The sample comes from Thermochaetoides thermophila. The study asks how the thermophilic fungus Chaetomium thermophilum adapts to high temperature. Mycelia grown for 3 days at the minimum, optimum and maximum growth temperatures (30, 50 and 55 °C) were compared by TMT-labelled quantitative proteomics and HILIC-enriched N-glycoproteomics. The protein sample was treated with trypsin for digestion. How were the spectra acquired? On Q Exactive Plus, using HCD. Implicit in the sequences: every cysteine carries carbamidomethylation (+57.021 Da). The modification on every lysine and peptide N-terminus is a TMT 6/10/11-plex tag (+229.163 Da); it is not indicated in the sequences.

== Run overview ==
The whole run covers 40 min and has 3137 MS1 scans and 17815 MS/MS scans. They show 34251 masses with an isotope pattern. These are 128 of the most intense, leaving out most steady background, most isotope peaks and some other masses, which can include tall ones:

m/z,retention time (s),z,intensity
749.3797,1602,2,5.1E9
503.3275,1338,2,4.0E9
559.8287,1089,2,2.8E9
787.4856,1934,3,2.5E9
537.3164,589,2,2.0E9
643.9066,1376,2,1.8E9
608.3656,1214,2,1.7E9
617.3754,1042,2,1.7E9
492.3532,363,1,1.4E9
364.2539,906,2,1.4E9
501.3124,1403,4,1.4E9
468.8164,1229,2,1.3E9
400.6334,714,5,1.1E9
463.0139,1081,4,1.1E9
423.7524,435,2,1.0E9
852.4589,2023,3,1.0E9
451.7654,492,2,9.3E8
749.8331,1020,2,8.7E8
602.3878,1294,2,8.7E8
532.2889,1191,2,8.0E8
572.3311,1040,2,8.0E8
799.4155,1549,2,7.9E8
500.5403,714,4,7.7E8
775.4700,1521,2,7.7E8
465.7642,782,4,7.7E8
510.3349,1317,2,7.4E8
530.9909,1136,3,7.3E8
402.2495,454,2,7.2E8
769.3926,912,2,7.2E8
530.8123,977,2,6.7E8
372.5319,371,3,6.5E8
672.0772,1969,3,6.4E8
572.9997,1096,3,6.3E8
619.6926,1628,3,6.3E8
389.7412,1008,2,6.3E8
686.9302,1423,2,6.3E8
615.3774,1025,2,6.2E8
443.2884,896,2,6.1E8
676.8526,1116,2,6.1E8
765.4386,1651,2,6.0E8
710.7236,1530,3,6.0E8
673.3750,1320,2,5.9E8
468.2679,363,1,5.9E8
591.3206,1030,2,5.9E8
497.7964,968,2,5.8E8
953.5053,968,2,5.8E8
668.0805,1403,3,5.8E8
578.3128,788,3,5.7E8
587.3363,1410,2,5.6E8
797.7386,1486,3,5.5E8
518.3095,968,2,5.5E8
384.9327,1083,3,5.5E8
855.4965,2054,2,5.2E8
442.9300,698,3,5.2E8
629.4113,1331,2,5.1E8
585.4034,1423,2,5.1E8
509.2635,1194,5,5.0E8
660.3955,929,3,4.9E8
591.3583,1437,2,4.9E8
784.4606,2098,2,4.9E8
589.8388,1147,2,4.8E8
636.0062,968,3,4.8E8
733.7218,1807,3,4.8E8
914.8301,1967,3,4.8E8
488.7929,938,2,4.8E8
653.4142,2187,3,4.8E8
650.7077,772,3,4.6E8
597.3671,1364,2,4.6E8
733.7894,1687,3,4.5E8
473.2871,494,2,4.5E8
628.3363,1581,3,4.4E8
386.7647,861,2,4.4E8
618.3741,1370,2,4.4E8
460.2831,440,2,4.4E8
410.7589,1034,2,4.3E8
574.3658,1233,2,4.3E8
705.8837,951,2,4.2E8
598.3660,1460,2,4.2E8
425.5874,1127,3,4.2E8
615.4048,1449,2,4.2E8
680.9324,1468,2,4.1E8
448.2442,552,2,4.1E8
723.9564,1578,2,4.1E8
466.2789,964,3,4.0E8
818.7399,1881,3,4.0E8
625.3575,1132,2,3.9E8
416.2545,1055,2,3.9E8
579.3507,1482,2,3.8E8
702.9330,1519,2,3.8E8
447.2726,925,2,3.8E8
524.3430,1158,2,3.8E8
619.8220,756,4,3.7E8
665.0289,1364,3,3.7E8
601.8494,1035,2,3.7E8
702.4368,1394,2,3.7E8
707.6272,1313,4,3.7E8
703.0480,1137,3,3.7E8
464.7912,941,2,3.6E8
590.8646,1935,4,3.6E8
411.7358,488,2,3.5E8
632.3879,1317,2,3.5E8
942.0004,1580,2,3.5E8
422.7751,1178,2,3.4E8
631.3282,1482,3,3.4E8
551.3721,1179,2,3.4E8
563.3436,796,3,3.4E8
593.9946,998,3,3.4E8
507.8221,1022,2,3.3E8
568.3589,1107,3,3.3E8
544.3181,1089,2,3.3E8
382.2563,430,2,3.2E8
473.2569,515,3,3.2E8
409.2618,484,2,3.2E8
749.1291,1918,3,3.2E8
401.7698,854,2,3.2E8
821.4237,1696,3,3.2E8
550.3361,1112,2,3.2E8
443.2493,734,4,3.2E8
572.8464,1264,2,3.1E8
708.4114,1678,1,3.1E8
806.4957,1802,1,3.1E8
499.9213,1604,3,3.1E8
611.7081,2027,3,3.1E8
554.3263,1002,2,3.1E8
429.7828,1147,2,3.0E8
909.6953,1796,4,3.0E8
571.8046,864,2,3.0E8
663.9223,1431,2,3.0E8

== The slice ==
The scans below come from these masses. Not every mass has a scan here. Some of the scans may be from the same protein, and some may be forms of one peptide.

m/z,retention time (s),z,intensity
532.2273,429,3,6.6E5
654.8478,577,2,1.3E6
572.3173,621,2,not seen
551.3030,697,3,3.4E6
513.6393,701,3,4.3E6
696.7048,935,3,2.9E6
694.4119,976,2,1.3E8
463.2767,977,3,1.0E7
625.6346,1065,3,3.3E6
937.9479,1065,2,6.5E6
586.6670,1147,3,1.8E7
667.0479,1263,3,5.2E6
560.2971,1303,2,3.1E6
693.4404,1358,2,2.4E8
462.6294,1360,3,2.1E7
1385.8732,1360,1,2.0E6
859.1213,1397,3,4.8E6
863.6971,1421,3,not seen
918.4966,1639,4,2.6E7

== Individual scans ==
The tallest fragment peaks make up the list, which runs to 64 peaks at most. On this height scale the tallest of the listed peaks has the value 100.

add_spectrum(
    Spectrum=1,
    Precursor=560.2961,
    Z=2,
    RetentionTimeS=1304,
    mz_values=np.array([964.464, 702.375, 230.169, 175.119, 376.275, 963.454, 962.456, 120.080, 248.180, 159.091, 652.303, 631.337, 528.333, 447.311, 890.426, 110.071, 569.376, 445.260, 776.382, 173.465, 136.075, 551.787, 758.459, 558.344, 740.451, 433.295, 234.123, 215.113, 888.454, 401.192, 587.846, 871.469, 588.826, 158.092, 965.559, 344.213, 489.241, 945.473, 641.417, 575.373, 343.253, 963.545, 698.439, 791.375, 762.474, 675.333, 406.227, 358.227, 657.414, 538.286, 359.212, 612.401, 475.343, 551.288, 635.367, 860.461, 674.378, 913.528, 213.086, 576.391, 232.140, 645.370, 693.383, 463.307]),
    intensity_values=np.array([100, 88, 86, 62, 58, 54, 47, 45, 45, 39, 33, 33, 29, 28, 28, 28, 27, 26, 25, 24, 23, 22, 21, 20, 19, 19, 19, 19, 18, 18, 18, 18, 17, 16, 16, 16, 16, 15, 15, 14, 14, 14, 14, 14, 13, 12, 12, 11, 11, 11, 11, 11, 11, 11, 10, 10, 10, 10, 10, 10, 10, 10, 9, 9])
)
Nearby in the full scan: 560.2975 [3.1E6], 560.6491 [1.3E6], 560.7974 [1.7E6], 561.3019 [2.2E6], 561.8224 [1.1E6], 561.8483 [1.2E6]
Match: NTWAWGR
Estimated confidence: 99%
From: Mannosyl-oligosaccharide glucosidase (CTHT_0005930, G0RY98, Chaetomium thermophilum)
Annotated peaks:
- y1-NH3, 158.092
- immonium W, 159.091
- y1, 175.119
- y2-NH3, 215.113
- intact tag, 230.169
- y2, 232.140
- b1, 344.213
- y3-NH3, 401.192
- b2, 445.260
- parent-H2O++, 551.288
- parent-NH3++, 551.787
- b3, 631.337
- a4, 674.378
- y5, 675.333
- b4, 702.375
- y6, 776.382
- a5, 860.461
- b5, 888.454
- b6, 945.473

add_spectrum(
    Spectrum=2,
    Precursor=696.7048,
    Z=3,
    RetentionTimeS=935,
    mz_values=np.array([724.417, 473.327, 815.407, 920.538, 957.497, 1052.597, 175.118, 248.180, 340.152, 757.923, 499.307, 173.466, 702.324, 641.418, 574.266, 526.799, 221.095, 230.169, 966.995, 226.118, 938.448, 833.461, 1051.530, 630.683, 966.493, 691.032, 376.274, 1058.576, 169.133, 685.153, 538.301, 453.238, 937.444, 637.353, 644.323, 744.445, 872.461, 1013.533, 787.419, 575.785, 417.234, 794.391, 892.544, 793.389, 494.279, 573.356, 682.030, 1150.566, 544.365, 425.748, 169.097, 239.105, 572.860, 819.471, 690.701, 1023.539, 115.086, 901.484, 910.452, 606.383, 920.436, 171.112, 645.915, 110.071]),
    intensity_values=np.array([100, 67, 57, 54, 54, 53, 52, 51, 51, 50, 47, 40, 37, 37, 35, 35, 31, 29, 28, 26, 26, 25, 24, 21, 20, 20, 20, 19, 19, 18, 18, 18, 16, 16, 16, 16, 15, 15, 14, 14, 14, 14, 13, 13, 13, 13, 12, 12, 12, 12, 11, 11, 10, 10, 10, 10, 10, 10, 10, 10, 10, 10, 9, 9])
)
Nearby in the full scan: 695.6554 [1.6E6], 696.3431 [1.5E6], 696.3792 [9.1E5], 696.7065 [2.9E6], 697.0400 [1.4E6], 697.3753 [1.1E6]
Match: DNDAGLPTPQPPRPIDR
Estimated confidence: 90%
From: PH-response regulator protein palI/RIM9 (CTHT_0012140, G0S129, Chaetomium thermophilum)
Annotated peaks:
- y1, 175.118
- intact tag, 230.169
- y7-NH3++, 417.234
- y7++, 425.748
- y9++, 538.301
- b3, 574.266
- y11++, 637.353
- parent-H2O+++, 690.701
- parent-NH3+++, 691.032
- b5, 702.324
- y14++, 757.923
- b6, 815.407
- y7-NH3, 833.461
- y16++, 872.461
- b16++, 957.497
- y9-NH3, 1058.576

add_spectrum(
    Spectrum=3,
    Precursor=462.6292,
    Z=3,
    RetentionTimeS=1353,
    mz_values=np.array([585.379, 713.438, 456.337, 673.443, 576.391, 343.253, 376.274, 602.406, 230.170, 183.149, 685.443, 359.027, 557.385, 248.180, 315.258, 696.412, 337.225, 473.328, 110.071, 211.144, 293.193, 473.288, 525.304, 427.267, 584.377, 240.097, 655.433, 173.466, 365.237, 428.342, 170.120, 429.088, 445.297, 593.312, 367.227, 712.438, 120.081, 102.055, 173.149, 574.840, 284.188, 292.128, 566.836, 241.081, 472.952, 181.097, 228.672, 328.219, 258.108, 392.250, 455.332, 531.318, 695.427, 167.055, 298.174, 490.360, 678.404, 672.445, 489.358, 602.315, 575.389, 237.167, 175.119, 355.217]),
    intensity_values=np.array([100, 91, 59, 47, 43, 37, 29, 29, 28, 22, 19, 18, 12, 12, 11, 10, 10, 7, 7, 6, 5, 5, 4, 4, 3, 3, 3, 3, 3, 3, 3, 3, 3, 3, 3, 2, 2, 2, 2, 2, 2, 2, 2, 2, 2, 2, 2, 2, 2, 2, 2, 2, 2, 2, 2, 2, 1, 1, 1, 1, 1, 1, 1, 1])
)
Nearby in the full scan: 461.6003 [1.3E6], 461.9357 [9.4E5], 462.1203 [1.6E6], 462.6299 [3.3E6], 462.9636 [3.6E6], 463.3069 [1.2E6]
Match: ILEQPLSK
Estimated confidence: 99%
From: Putative curved DNA-binding protein (CTHT_0023380, G0S4S7, Chaetomium thermophilum)
Annotated peaks:
- immonium E, 102.055
- int. PL-CO, 183.149
- int. PL, 211.144
- intact tag, 230.170
- int. EQ-H2O, 240.097
- int. EQ, 258.108
- int. PLS, 298.174
- a1, 315.258
- y4-H2O++, 328.219
- y4++, 337.225
- b1, 343.253
- y1, 376.274
- y5-H2O++, 392.250
- a2, 428.342
- y2-H2O, 445.297
- b2, 456.337
- a3, 557.385
- y3, 576.391
- b3, 585.379
- y4-H2O, 655.433
- y4, 673.443
- a4, 685.443
- b4-H2O, 695.427
- b4-NH3, 696.412
- b4, 713.438

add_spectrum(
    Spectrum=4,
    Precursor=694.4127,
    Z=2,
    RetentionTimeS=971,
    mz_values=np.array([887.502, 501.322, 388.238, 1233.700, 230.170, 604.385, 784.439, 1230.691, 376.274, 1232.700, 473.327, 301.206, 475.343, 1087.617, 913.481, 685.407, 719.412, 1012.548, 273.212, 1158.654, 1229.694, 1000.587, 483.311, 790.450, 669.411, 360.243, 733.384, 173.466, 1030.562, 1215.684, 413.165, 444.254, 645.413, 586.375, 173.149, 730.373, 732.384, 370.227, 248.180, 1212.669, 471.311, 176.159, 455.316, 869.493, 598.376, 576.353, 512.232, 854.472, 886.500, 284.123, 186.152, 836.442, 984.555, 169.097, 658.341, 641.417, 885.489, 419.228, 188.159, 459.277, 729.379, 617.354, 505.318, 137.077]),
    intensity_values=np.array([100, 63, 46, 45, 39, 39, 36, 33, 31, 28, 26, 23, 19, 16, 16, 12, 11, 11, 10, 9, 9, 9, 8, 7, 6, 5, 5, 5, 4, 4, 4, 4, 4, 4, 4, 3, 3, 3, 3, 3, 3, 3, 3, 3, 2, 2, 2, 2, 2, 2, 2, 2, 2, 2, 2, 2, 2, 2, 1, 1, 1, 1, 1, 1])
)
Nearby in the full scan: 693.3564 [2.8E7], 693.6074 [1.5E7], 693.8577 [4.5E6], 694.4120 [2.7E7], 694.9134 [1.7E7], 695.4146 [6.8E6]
Match: ASLPADEVK
Estimated confidence: 99%
From: CRAL-TRIO domain-containing protein (CTHT_0016350, G0S286, Chaetomium thermophilum)
Annotated peaks:
- int. PA, 169.097
- intact tag, 230.170
- a1, 273.212
- int. PAD, 284.123
- b1, 301.206
- a2, 360.243
- b2-H2O, 370.227
- y1, 376.274
- b2, 388.238
- int. PADE, 413.165
- y6++, 444.254
- a3, 473.327
- y2, 475.343
- b3-H2O, 483.311
- b3, 501.322
- int. PADEV, 512.232
- y3-H2O, 586.375
- b4, 598.376
- y3, 604.385
- a5, 641.417
- b5, 669.411
- parent-H2O++, 685.407
- y4, 719.412
- b6, 784.439
- y5, 790.450
- y6-H2O, 869.493
- a7, 885.489
- y6, 887.502
- b7, 913.481
- a8, 984.555
- y7, 1000.587
- b8, 1012.548
- y8, 1087.617

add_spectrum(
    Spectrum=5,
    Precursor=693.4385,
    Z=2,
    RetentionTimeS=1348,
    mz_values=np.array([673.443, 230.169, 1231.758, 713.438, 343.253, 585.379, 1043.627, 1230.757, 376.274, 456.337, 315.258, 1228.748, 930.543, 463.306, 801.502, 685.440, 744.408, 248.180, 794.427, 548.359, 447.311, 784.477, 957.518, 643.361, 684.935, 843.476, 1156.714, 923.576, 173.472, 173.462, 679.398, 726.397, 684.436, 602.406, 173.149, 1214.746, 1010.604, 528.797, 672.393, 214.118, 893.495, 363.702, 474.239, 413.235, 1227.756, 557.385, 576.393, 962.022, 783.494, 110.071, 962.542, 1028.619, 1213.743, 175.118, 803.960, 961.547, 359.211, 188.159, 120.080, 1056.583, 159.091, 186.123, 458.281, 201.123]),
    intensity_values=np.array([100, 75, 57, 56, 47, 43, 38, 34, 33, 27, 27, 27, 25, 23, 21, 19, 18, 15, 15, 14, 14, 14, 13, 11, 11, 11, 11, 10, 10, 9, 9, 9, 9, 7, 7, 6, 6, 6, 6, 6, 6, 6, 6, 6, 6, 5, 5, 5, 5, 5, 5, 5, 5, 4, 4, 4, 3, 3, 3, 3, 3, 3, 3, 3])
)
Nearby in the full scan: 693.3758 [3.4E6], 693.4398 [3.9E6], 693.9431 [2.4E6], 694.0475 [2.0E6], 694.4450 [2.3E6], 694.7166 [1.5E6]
The same neutral mass as scan 3, in a different charge state and at about the same time. The peaks in common include that scan's b1, b2, b3, b4, y1, y3 and y4.
Match: ILEQPLSK
Estimated confidence: 99%
From: Putative curved DNA-binding protein (CTHT_0023380, G0S4S7, Chaetomium thermophilum)
Annotated peaks:
- int. LS, 201.123
- intact tag, 230.169
- a1, 315.258
- b1, 343.253
- y1, 376.274
- b2, 456.337
- y2, 463.306
- a3, 557.385
- y3, 576.393
- b3, 585.379
- y4, 673.443
- parent-H2O++, 684.436
- parent-H2O++ isotope, 684.935
- a4, 685.440
- b4, 713.438
- y5-H2O, 783.494
- y5-NH3, 784.477
- y5, 801.502
- b6, 923.576
- y6, 930.543
- b7, 1010.604
- y7, 1043.627

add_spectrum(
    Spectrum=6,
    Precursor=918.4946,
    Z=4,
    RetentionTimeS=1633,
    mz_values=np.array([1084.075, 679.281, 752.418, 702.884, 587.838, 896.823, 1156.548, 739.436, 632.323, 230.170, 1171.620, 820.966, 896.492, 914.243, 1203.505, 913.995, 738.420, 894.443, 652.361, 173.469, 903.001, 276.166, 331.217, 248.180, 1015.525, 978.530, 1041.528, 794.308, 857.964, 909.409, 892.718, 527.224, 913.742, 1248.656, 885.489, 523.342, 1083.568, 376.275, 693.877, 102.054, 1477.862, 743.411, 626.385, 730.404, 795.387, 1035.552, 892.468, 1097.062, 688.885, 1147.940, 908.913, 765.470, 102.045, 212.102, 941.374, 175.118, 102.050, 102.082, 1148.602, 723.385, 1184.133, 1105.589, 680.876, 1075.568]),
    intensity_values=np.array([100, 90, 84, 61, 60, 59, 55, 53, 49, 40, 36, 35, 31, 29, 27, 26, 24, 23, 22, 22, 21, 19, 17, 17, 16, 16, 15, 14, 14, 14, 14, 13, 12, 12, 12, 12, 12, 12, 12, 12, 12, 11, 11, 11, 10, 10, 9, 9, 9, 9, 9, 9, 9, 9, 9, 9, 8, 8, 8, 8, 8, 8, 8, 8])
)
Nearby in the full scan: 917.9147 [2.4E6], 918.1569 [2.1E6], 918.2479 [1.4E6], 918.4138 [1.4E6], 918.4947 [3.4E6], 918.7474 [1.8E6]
Match: EETKLDETVPNWEYPEKEEIFK via the M+1 peak
Estimated confidence: 99%
From: CRAL-TRIO domain-containing protein (CTHT_0016350, G0S286, Chaetomium thermophilum)
Annotated peaks:
- immonium E, 102.054
- int. PN, 212.102
- intact tag, 230.170
- a1, 331.217
- y1, 376.275
- y2, 523.342
- int. PNWE, 527.224
- b6++, 587.838
- y6++, 626.385
- b7++, 652.361
- b8-H2O++, 693.877
- b8++, 702.884
- y8++, 739.436
- b9-H2O++, 743.411
- b9++, 752.418
- y4, 765.470
- y9++, 820.966
- b11++, 857.964
- y10++, 885.489
- parent-H2O++++, 913.742
- parent-NH3++++, 913.995
- parent-NH3++++ isotope, 914.243
- y11++, 978.530
- b13++, 1015.525
- y12++, 1035.552
- y13-NH3++, 1075.568
- y13++, 1084.075
- b14++, 1097.062
- y15++, 1184.133
- y16++, 1248.656
- y8, 1477.862

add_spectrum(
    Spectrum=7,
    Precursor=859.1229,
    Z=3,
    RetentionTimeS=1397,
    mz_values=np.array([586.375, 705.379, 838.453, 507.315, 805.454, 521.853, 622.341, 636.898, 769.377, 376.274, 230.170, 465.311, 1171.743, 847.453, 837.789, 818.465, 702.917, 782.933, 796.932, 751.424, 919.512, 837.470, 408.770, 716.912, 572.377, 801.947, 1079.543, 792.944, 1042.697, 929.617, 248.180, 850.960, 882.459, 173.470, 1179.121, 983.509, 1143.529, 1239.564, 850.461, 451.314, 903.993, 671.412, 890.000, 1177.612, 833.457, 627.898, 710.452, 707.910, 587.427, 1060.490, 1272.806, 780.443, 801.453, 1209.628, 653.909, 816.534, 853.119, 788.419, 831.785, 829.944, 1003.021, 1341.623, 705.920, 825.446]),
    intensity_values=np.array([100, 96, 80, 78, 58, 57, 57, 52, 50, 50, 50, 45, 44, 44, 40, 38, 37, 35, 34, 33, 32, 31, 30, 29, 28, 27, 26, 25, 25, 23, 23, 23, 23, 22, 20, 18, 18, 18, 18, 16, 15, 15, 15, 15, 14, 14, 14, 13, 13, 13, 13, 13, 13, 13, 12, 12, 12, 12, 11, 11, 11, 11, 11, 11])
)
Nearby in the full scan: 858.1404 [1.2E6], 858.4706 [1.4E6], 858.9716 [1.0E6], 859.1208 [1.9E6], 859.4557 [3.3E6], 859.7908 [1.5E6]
Match: KAGTLLETCCTIM(ox)DMK
Estimated confidence: 99%
From: CRAL-TRIO domain-containing protein (CTHT_0016350, G0S286, Chaetomium thermophilum)
Annotated peaks:
- intact tag, 230.170
- y1, 376.274
- b4++, 408.770
- b5++, 465.311
- y2, 507.315
- b6++, 521.853
- b7++, 586.375
- b1, 587.427
- y3, 622.341
- b8-H2O++, 627.898
- b8++, 636.898
- y4-CH4SO, 705.379
- b9-H2O++, 707.910
- b9++, 716.912
- y4, 769.377
- b10-NH3++, 788.419
- b10++, 796.932
- b4, 816.534
- y5-CH4SO, 818.465
- parent-CH4SO+++, 837.789
- b11-H2O++, 838.453
- b11++, 847.453
- parent-H2O+++, 853.119
- y5, 882.459
- b12++, 903.993
- y6-CH4SO, 919.512
- b5, 929.617
- y6, 983.509
- b6, 1042.697
- y7-CH4SO, 1079.543
- y7, 1143.529
- b7, 1171.743
- y8-CH4SO, 1239.564

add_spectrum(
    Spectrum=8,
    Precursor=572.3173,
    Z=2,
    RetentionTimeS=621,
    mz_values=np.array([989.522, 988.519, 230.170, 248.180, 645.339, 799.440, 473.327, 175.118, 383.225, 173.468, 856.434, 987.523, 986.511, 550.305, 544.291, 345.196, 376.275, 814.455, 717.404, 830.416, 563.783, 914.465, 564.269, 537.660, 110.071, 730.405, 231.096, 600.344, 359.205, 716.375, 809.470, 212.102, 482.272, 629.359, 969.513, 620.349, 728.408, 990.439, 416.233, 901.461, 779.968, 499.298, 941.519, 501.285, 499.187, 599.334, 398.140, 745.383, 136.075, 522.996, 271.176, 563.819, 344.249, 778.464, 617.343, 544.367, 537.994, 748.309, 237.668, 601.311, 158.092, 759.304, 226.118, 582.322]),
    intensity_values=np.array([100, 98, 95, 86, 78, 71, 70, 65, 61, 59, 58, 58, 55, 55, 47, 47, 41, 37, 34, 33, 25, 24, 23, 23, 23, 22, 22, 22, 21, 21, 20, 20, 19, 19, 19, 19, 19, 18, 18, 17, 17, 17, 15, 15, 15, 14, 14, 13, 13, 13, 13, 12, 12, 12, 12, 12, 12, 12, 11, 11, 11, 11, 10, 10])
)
Match: DAQTPNIR
Estimated confidence: 99%
From: Mannosyl-oligosaccharide glucosidase (CTHT_0005930, G0RY98, Chaetomium thermophilum)
Annotated peaks:
- y1-NH3, 158.092
- y1, 175.118
- intact tag, 230.170
- y2-NH3, 271.176
- b1, 345.196
- b2, 416.233
- y4-NH3, 482.272
- y4, 499.298
- b3, 544.291
- y5, 600.344
- a4, 617.343
- b4, 645.339
- y6, 728.408
- y7, 799.440
- b6, 856.434
- a7, 941.519
- b7, 969.513

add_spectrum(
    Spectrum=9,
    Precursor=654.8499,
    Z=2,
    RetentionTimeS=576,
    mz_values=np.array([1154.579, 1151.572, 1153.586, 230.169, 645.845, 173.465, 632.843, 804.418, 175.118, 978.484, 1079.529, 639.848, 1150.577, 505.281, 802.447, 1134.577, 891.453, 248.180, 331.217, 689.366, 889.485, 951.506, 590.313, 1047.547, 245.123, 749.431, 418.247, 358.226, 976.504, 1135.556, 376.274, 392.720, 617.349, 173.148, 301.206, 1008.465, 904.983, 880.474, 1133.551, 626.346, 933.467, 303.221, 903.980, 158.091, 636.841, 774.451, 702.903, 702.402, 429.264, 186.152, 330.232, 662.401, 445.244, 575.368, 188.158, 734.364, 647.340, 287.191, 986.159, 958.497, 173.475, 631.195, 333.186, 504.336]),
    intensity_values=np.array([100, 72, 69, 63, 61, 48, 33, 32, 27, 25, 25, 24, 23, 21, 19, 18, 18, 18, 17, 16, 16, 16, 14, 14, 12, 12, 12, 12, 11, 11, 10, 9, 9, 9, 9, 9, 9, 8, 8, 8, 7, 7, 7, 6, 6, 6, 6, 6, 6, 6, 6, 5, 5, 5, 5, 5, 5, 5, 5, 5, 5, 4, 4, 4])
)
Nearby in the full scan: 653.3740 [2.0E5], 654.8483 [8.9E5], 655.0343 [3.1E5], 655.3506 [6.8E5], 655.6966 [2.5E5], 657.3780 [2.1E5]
Match: TSSPSLSSASR
Estimated confidence: 99%
From: Alpha-1,6-mannosyltransferase-like protein (CTHT_0059810, G0SEV2, Chaetomium thermophilum)
Annotated peaks:
- y1-NH3, 158.091
- y1, 175.118
- intact tag, 230.169
- y2-NH3, 245.123
- a1, 303.221
- b1, 331.217
- y3, 333.186
- b2, 418.247
- b3, 505.281
- parent-H2O++, 645.845
- b5, 689.366
- a6, 774.451
- b6, 802.447
- y8, 804.418
- b7, 889.485
- y9, 891.453
- b8-H2O, 958.497
- b8, 976.504
- y10, 978.484
- b9, 1047.547
- b10, 1134.577

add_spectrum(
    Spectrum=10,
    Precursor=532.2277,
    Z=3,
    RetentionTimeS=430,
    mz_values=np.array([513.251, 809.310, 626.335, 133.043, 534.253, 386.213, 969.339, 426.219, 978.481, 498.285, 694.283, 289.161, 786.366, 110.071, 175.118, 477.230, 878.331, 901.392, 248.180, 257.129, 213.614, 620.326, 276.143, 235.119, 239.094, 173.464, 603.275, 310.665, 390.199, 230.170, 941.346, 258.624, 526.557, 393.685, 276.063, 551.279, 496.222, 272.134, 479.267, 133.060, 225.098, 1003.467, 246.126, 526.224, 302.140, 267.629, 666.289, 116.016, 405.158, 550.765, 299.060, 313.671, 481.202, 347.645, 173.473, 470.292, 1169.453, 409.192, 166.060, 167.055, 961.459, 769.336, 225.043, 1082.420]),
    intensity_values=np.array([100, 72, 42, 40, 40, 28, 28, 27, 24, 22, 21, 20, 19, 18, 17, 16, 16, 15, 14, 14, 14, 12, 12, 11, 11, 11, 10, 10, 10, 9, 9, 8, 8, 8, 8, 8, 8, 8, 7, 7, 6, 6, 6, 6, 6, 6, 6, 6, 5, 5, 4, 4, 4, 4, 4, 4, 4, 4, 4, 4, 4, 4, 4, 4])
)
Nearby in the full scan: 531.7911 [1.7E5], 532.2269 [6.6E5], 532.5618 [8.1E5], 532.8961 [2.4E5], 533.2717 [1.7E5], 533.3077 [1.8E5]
Match: CSGCDCLSHNR
Estimated confidence: 99%
From: DENN domain-containing protein (CTHT_0008730, G0S048, Chaetomium thermophilum)
Annotated peaks:
- immonium H, 110.071
- immonium C(cam), 133.043
- y1, 175.118
- y3++, 213.614
- int. SH, 225.098
- intact tag, 230.170
- y4++, 257.129
- y2-NH3, 272.134
- int. CD, 276.063
- y2, 289.161
- y5++, 313.671
- b1, 390.199
- y6++, 393.685
- y3-NH3, 409.192
- y3, 426.219
- b2, 477.230
- y4-NH3, 496.222
- y4, 513.251
- parent-H2O+++, 526.224
- parent-NH3+++, 526.557
- b3, 534.253
- y5, 626.335
- a4, 666.289
- b4, 694.283
- y6-NH3, 769.336
- y6, 786.366
- b5, 809.310
- y7, 901.392
- a6, 941.346
- b6, 969.339
- b7, 1082.420
- b8, 1169.453

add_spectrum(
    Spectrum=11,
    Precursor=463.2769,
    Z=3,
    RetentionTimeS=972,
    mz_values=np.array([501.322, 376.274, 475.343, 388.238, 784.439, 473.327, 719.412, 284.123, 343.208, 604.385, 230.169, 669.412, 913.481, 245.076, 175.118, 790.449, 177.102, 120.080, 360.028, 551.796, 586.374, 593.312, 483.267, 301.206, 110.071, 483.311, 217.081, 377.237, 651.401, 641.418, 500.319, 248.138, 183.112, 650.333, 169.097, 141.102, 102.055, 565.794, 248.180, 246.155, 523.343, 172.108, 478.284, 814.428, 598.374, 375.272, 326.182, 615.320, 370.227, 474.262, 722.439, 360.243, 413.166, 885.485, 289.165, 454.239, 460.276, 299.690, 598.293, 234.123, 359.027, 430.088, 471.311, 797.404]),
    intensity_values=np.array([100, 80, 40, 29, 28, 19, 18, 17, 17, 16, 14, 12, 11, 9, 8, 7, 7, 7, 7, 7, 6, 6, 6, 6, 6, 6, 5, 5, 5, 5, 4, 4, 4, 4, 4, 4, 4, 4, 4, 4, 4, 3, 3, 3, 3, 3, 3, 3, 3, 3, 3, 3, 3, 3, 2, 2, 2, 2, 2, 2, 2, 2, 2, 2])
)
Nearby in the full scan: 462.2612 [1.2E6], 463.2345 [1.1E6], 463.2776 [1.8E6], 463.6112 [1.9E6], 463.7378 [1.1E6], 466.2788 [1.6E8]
The same neutral mass as scan 4, at another charge and at about the same time. Recurring here: scan 4's b5, b6, b7, y1, y2, y3, y4 and y5.
Match: ASLPADEVK
Estimated confidence: 99%
From: CRAL-TRIO domain-containing protein (CTHT_0016350, G0S286, Chaetomium thermophilum)
Annotated peaks:
- immonium E, 102.055
- int. PA-CO, 141.102
- int. PA, 169.097
- int. DE-CO, 217.081
- intact tag, 230.169
- int. DE, 245.076
- int. PAD, 284.123
- b1, 301.206
- a2, 360.243
- b2-H2O, 370.227
- y1, 376.274
- b2, 388.238
- int. PADE, 413.166
- a3, 473.327
- y2, 475.343
- b3-H2O, 483.311
- b3, 501.322
- y3-H2O, 586.374
- b4, 598.374
- y3, 604.385
- a5, 641.418
- b5-H2O, 651.401
- b5, 669.412
- y4, 719.412
- b6, 784.439
- y5, 790.449
- a7, 885.485
- b7, 913.481

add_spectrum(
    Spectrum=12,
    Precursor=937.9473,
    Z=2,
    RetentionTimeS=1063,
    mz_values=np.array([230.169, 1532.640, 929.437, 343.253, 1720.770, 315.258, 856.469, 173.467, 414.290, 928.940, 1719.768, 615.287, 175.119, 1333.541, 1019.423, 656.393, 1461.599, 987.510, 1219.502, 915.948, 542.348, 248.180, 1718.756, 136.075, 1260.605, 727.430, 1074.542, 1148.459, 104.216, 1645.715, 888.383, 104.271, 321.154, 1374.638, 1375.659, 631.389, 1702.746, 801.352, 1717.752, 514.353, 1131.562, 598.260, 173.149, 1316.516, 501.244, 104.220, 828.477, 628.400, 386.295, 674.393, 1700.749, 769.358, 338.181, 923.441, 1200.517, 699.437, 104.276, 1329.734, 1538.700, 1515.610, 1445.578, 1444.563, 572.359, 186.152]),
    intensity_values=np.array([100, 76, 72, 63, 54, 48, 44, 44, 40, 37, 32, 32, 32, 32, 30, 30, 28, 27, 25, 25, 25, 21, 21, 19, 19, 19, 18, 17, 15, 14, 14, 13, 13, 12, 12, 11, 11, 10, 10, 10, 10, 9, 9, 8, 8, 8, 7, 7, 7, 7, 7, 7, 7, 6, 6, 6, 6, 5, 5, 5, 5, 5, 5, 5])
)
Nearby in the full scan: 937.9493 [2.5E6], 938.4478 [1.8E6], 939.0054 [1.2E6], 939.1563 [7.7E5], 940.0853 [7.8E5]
Match: IAQNAEMSGENYYR
Estimated confidence: 99%
From: PH-response regulator protein palI/RIM9 (CTHT_0012140, G0S129, Chaetomium thermophilum)
Annotated peaks:
- immonium Y, 136.075
- y1, 175.119
- intact tag, 230.169
- a1, 315.258
- y2-NH3, 321.154
- y2, 338.181
- b1, 343.253
- a2, 386.295
- b2, 414.290
- y3, 501.244
- a3, 514.353
- b3, 542.348
- y4-NH3, 598.260
- y4, 615.287
- a4, 628.400
- b4, 656.393
- a5, 699.437
- b5, 727.430
- y6, 801.352
- a6, 828.477
- b6, 856.469
- y7, 888.383
- parent-H2O++, 928.940
- parent-NH3++, 929.437
- b7, 987.510
- y8, 1019.423
- b8, 1074.542
- b9, 1131.562
- y9, 1148.459
- y10, 1219.502
- b10, 1260.605
- y11-NH3, 1316.516
- y11, 1333.541
- b11, 1374.638
- y12-NH3, 1444.563
- y12-NH3 isotope, 1445.578
- y12, 1461.599
- y13-NH3, 1515.610
- y13, 1532.640

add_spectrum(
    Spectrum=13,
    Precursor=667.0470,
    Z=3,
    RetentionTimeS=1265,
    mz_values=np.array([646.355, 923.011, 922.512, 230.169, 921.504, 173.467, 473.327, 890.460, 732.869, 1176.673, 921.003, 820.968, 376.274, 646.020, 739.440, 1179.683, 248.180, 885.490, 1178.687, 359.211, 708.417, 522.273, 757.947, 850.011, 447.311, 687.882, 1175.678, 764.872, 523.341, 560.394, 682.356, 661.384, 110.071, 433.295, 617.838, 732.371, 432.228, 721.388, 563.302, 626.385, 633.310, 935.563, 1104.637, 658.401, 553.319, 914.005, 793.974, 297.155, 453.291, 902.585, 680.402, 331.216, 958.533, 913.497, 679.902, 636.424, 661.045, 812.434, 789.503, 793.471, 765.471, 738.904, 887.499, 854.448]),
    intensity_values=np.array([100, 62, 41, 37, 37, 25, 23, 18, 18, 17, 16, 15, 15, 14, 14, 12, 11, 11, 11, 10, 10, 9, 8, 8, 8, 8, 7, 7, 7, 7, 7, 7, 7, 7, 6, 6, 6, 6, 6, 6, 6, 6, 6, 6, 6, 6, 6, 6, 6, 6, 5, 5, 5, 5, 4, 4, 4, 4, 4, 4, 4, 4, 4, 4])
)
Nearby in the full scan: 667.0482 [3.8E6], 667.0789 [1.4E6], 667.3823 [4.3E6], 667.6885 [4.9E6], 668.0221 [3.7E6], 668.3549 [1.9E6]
Match: EYPEKEEIFK
Estimated confidence: 99%
From: CRAL-TRIO domain-containing protein (CTHT_0016350, G0S286, Chaetomium thermophilum)
Annotated peaks:
- intact tag, 230.169
- a1, 331.216
- b1, 359.211
- y1, 376.274
- b2, 522.273
- y2, 523.341
- b5++, 553.319
- b6++, 617.838
- y6++, 626.385
- y3, 636.424
- parent-H2O+++, 661.045
- parent-NH3+++, 661.384
- b7++, 682.356
- b8++, 738.904
- y8++, 739.440
- y4, 765.471
- b9++, 812.434
- y9++, 820.968

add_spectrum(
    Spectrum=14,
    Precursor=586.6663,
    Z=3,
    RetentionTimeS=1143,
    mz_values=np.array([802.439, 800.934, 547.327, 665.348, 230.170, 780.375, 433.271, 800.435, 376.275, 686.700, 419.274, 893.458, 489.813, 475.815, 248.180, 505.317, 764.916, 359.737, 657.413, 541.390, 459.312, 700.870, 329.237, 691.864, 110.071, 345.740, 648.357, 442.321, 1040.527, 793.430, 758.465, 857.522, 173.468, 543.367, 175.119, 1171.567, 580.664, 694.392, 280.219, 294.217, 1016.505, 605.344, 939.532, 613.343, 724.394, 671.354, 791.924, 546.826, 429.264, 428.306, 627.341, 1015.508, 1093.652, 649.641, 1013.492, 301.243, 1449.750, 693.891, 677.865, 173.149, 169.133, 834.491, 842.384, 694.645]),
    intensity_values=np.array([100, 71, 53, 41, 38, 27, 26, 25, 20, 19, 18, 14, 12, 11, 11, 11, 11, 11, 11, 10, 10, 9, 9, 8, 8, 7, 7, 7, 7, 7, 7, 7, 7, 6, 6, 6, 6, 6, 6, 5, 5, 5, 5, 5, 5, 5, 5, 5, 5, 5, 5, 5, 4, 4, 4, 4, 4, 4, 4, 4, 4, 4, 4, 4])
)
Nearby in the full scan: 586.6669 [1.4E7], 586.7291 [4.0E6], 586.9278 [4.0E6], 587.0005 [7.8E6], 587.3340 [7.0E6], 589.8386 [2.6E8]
Match: KMFIDCEK
Estimated confidence: 99%
From: CRAL-TRIO domain-containing protein (CTHT_0016350, G0S286, Chaetomium thermophilum)
Annotated peaks:
- intact tag, 230.170
- b1++, 294.217
- b2++, 359.737
- y1, 376.275
- b3++, 433.271
- b4++, 489.813
- y2, 505.317
- b5++, 547.327
- parent-H2O+++, 580.664
- b6++, 627.341
- y3, 665.348
- b7++, 691.864
- y4, 780.375
- y5, 893.458
- y6, 1040.527
- b5, 1093.652
- y7, 1171.567

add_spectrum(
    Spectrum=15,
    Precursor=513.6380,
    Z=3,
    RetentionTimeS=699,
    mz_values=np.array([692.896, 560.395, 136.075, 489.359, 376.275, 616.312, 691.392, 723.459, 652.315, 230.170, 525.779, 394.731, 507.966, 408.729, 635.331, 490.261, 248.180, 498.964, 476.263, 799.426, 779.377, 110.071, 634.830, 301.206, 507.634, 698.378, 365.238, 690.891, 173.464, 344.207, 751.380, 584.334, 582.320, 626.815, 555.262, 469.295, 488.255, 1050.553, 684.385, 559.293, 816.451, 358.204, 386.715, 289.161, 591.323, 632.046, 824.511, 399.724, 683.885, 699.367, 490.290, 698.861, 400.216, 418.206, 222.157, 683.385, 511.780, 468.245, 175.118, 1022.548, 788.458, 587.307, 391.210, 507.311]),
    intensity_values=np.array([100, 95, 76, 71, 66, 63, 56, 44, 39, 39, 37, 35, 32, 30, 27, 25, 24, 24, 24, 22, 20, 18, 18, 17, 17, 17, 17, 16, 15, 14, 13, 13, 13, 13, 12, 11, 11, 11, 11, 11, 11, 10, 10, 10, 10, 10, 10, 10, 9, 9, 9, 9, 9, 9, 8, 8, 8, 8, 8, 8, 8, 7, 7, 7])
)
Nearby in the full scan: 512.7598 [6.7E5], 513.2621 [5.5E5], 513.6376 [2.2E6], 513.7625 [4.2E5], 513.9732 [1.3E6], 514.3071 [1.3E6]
Match: RTNNTYALK
Estimated confidence: 99%
From: Putative curved DNA-binding protein (CTHT_0023380, G0S4S7, Chaetomium thermophilum)
Annotated peaks:
- immonium Y, 136.075
- intact tag, 230.170
- b4++, 358.204
- y1, 376.275
- b5-H2O++, 399.724
- b5-NH3++, 400.216
- b5++, 408.729
- y2, 489.359
- b6++, 490.261
- parent-H2O+++, 507.634
- parent-NH3+++, 507.966
- b7++, 525.779
- y3, 560.395
- b8++, 582.320
- b3-NH3, 584.334
- b4-NH3, 698.378
- y4, 723.459
- a5, 788.458
- b5-NH3, 799.426
- b5, 816.451
- y5, 824.511
- b7, 1050.553

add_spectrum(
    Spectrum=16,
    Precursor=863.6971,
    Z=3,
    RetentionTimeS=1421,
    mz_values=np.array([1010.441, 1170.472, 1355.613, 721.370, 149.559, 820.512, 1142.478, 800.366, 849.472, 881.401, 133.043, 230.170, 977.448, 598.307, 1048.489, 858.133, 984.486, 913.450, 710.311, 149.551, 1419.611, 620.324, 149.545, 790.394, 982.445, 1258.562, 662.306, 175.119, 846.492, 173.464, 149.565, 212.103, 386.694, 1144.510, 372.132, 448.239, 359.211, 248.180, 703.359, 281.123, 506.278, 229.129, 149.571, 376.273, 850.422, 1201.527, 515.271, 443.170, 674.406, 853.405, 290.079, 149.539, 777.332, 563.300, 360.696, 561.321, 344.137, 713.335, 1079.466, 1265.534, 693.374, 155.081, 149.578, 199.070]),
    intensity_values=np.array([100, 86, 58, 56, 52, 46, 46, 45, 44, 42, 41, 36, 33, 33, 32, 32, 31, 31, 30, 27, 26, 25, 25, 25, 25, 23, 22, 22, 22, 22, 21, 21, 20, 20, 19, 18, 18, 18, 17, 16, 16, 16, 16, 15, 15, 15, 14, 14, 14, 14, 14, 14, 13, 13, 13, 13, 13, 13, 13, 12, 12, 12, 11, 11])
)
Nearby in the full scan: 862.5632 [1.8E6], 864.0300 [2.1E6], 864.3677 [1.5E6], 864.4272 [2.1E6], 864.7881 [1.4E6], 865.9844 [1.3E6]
Match: EFGGTCECPGGCALSDM(ox)GPWR
Estimated confidence: 99%
From: CRAL-TRIO domain-containing protein (CTHT_0016350, G0S286, Chaetomium thermophilum)
Annotated peaks:
- immonium C(cam), 133.043
- y1, 175.119
- int. PGG, 212.103
- intact tag, 230.170
- b1, 359.211
- int. CPGG, 372.132
- int. PGGCA, 443.170
- b2, 506.278
- y4, 515.271
- b3, 563.300
- y5-CH4SO, 598.307
- b4, 620.324
- y5, 662.306
- a5, 693.374
- b5-H2O, 703.359
- y13++, 710.311
- y6-CH4SO, 713.335
- b5, 721.370
- y6, 777.332
- y7-CH4SO, 800.366
- a6, 853.405
- b6, 881.401
- y8-CH4SO, 913.450
- y8, 977.448
- a7, 982.445
- y9-CH4SO, 984.486
- b7, 1010.441
- y9, 1048.489
- a8, 1142.478
- b8, 1170.472
- y12-CH4SO, 1258.562
- y11, 1265.534
- y13-CH4SO, 1355.613
- y13, 1419.611

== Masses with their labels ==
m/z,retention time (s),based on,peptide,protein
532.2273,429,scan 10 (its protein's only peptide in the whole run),CSGCDCLSHNR,DENN domain-containing protein (G0S048) (rests on one peptide)
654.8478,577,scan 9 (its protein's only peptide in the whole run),TSSPSLSSASR,"Alpha-1,6-mannosyltransferase-like protein (G0SEV2) (rests on one peptide)"
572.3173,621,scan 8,DAQTPNIR,Mannosyl-oligosaccharide glucosidase (G0RY98)
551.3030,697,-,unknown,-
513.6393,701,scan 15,RTNNTYALK,Putative curved DNA-binding protein (G0S4S7)
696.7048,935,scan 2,DNDAGLPTPQPPRPIDR,PH-response regulator protein palI/RIM9 (G0S129)
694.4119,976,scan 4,ASLPADEVK,CRAL-TRIO domain-containing protein (G0S286)
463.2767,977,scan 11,ASLPADEVK,CRAL-TRIO domain-containing protein (G0S286)
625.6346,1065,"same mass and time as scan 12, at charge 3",IAQNAEMSGENYYR,PH-response regulator protein palI/RIM9 (G0S129)
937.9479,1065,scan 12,IAQNAEMSGENYYR,PH-response regulator protein palI/RIM9 (G0S129)
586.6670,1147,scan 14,KMFIDCEK,CRAL-TRIO domain-containing protein (G0S286)
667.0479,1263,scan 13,EYPEKEEIFK,CRAL-TRIO domain-containing protein (G0S286)
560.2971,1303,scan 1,NTWAWGR,Mannosyl-oligosaccharide glucosidase (G0RY98)
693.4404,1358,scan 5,ILEQPLSK,Putative curved DNA-binding protein (G0S4S7)
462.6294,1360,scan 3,ILEQPLSK,Putative curved DNA-binding protein (G0S4S7)
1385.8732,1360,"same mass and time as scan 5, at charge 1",ILEQPLSK,Putative curved DNA-binding protein (G0S4S7)
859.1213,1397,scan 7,KAGTLLETCCTIM(ox)DMK,CRAL-TRIO domain-containing protein (G0S286)
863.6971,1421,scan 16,EFGGTCECPGGCALSDM(ox)GPWR,CRAL-TRIO domain-containing protein (G0S286)
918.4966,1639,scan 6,EETKLDETVPNWEYPEKEEIFK via the M+1 peak,CRAL-TRIO domain-containing protein (G0S286)

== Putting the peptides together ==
- Scans 1 and 8: 2 peptides of Mannosyl-oligosaccharide glucosidase (CTHT_0005930, G0RY98, Chaetomium thermophilum). These scans cover residues 236-242 and 957-964 of its 1096 residues.
- Scans 2 and 12: 2 peptides of PH-response regulator protein palI/RIM9 (CTHT_0012140, G0S129, Chaetomium thermophilum). These scans cover residues 185-198 and 507-523 of its 598 residues.
- Scans 3, 5 and 15: 2 peptides of Putative curved DNA-binding protein (CTHT_0023380, G0S4S7, Chaetomium thermophilum). These scans cover residues 268-276 and 376-383 of its 415 residues.
- Scans 4, 6, 7, 11, 13, 14 and 16: 6 peptides of CRAL-TRIO domain-containing protein (CTHT_0016350, G0S286, Chaetomium thermophilum). These scans cover residues 80-87, 90-111, 171-186, 269-289 and 309-317 of its 341 residues.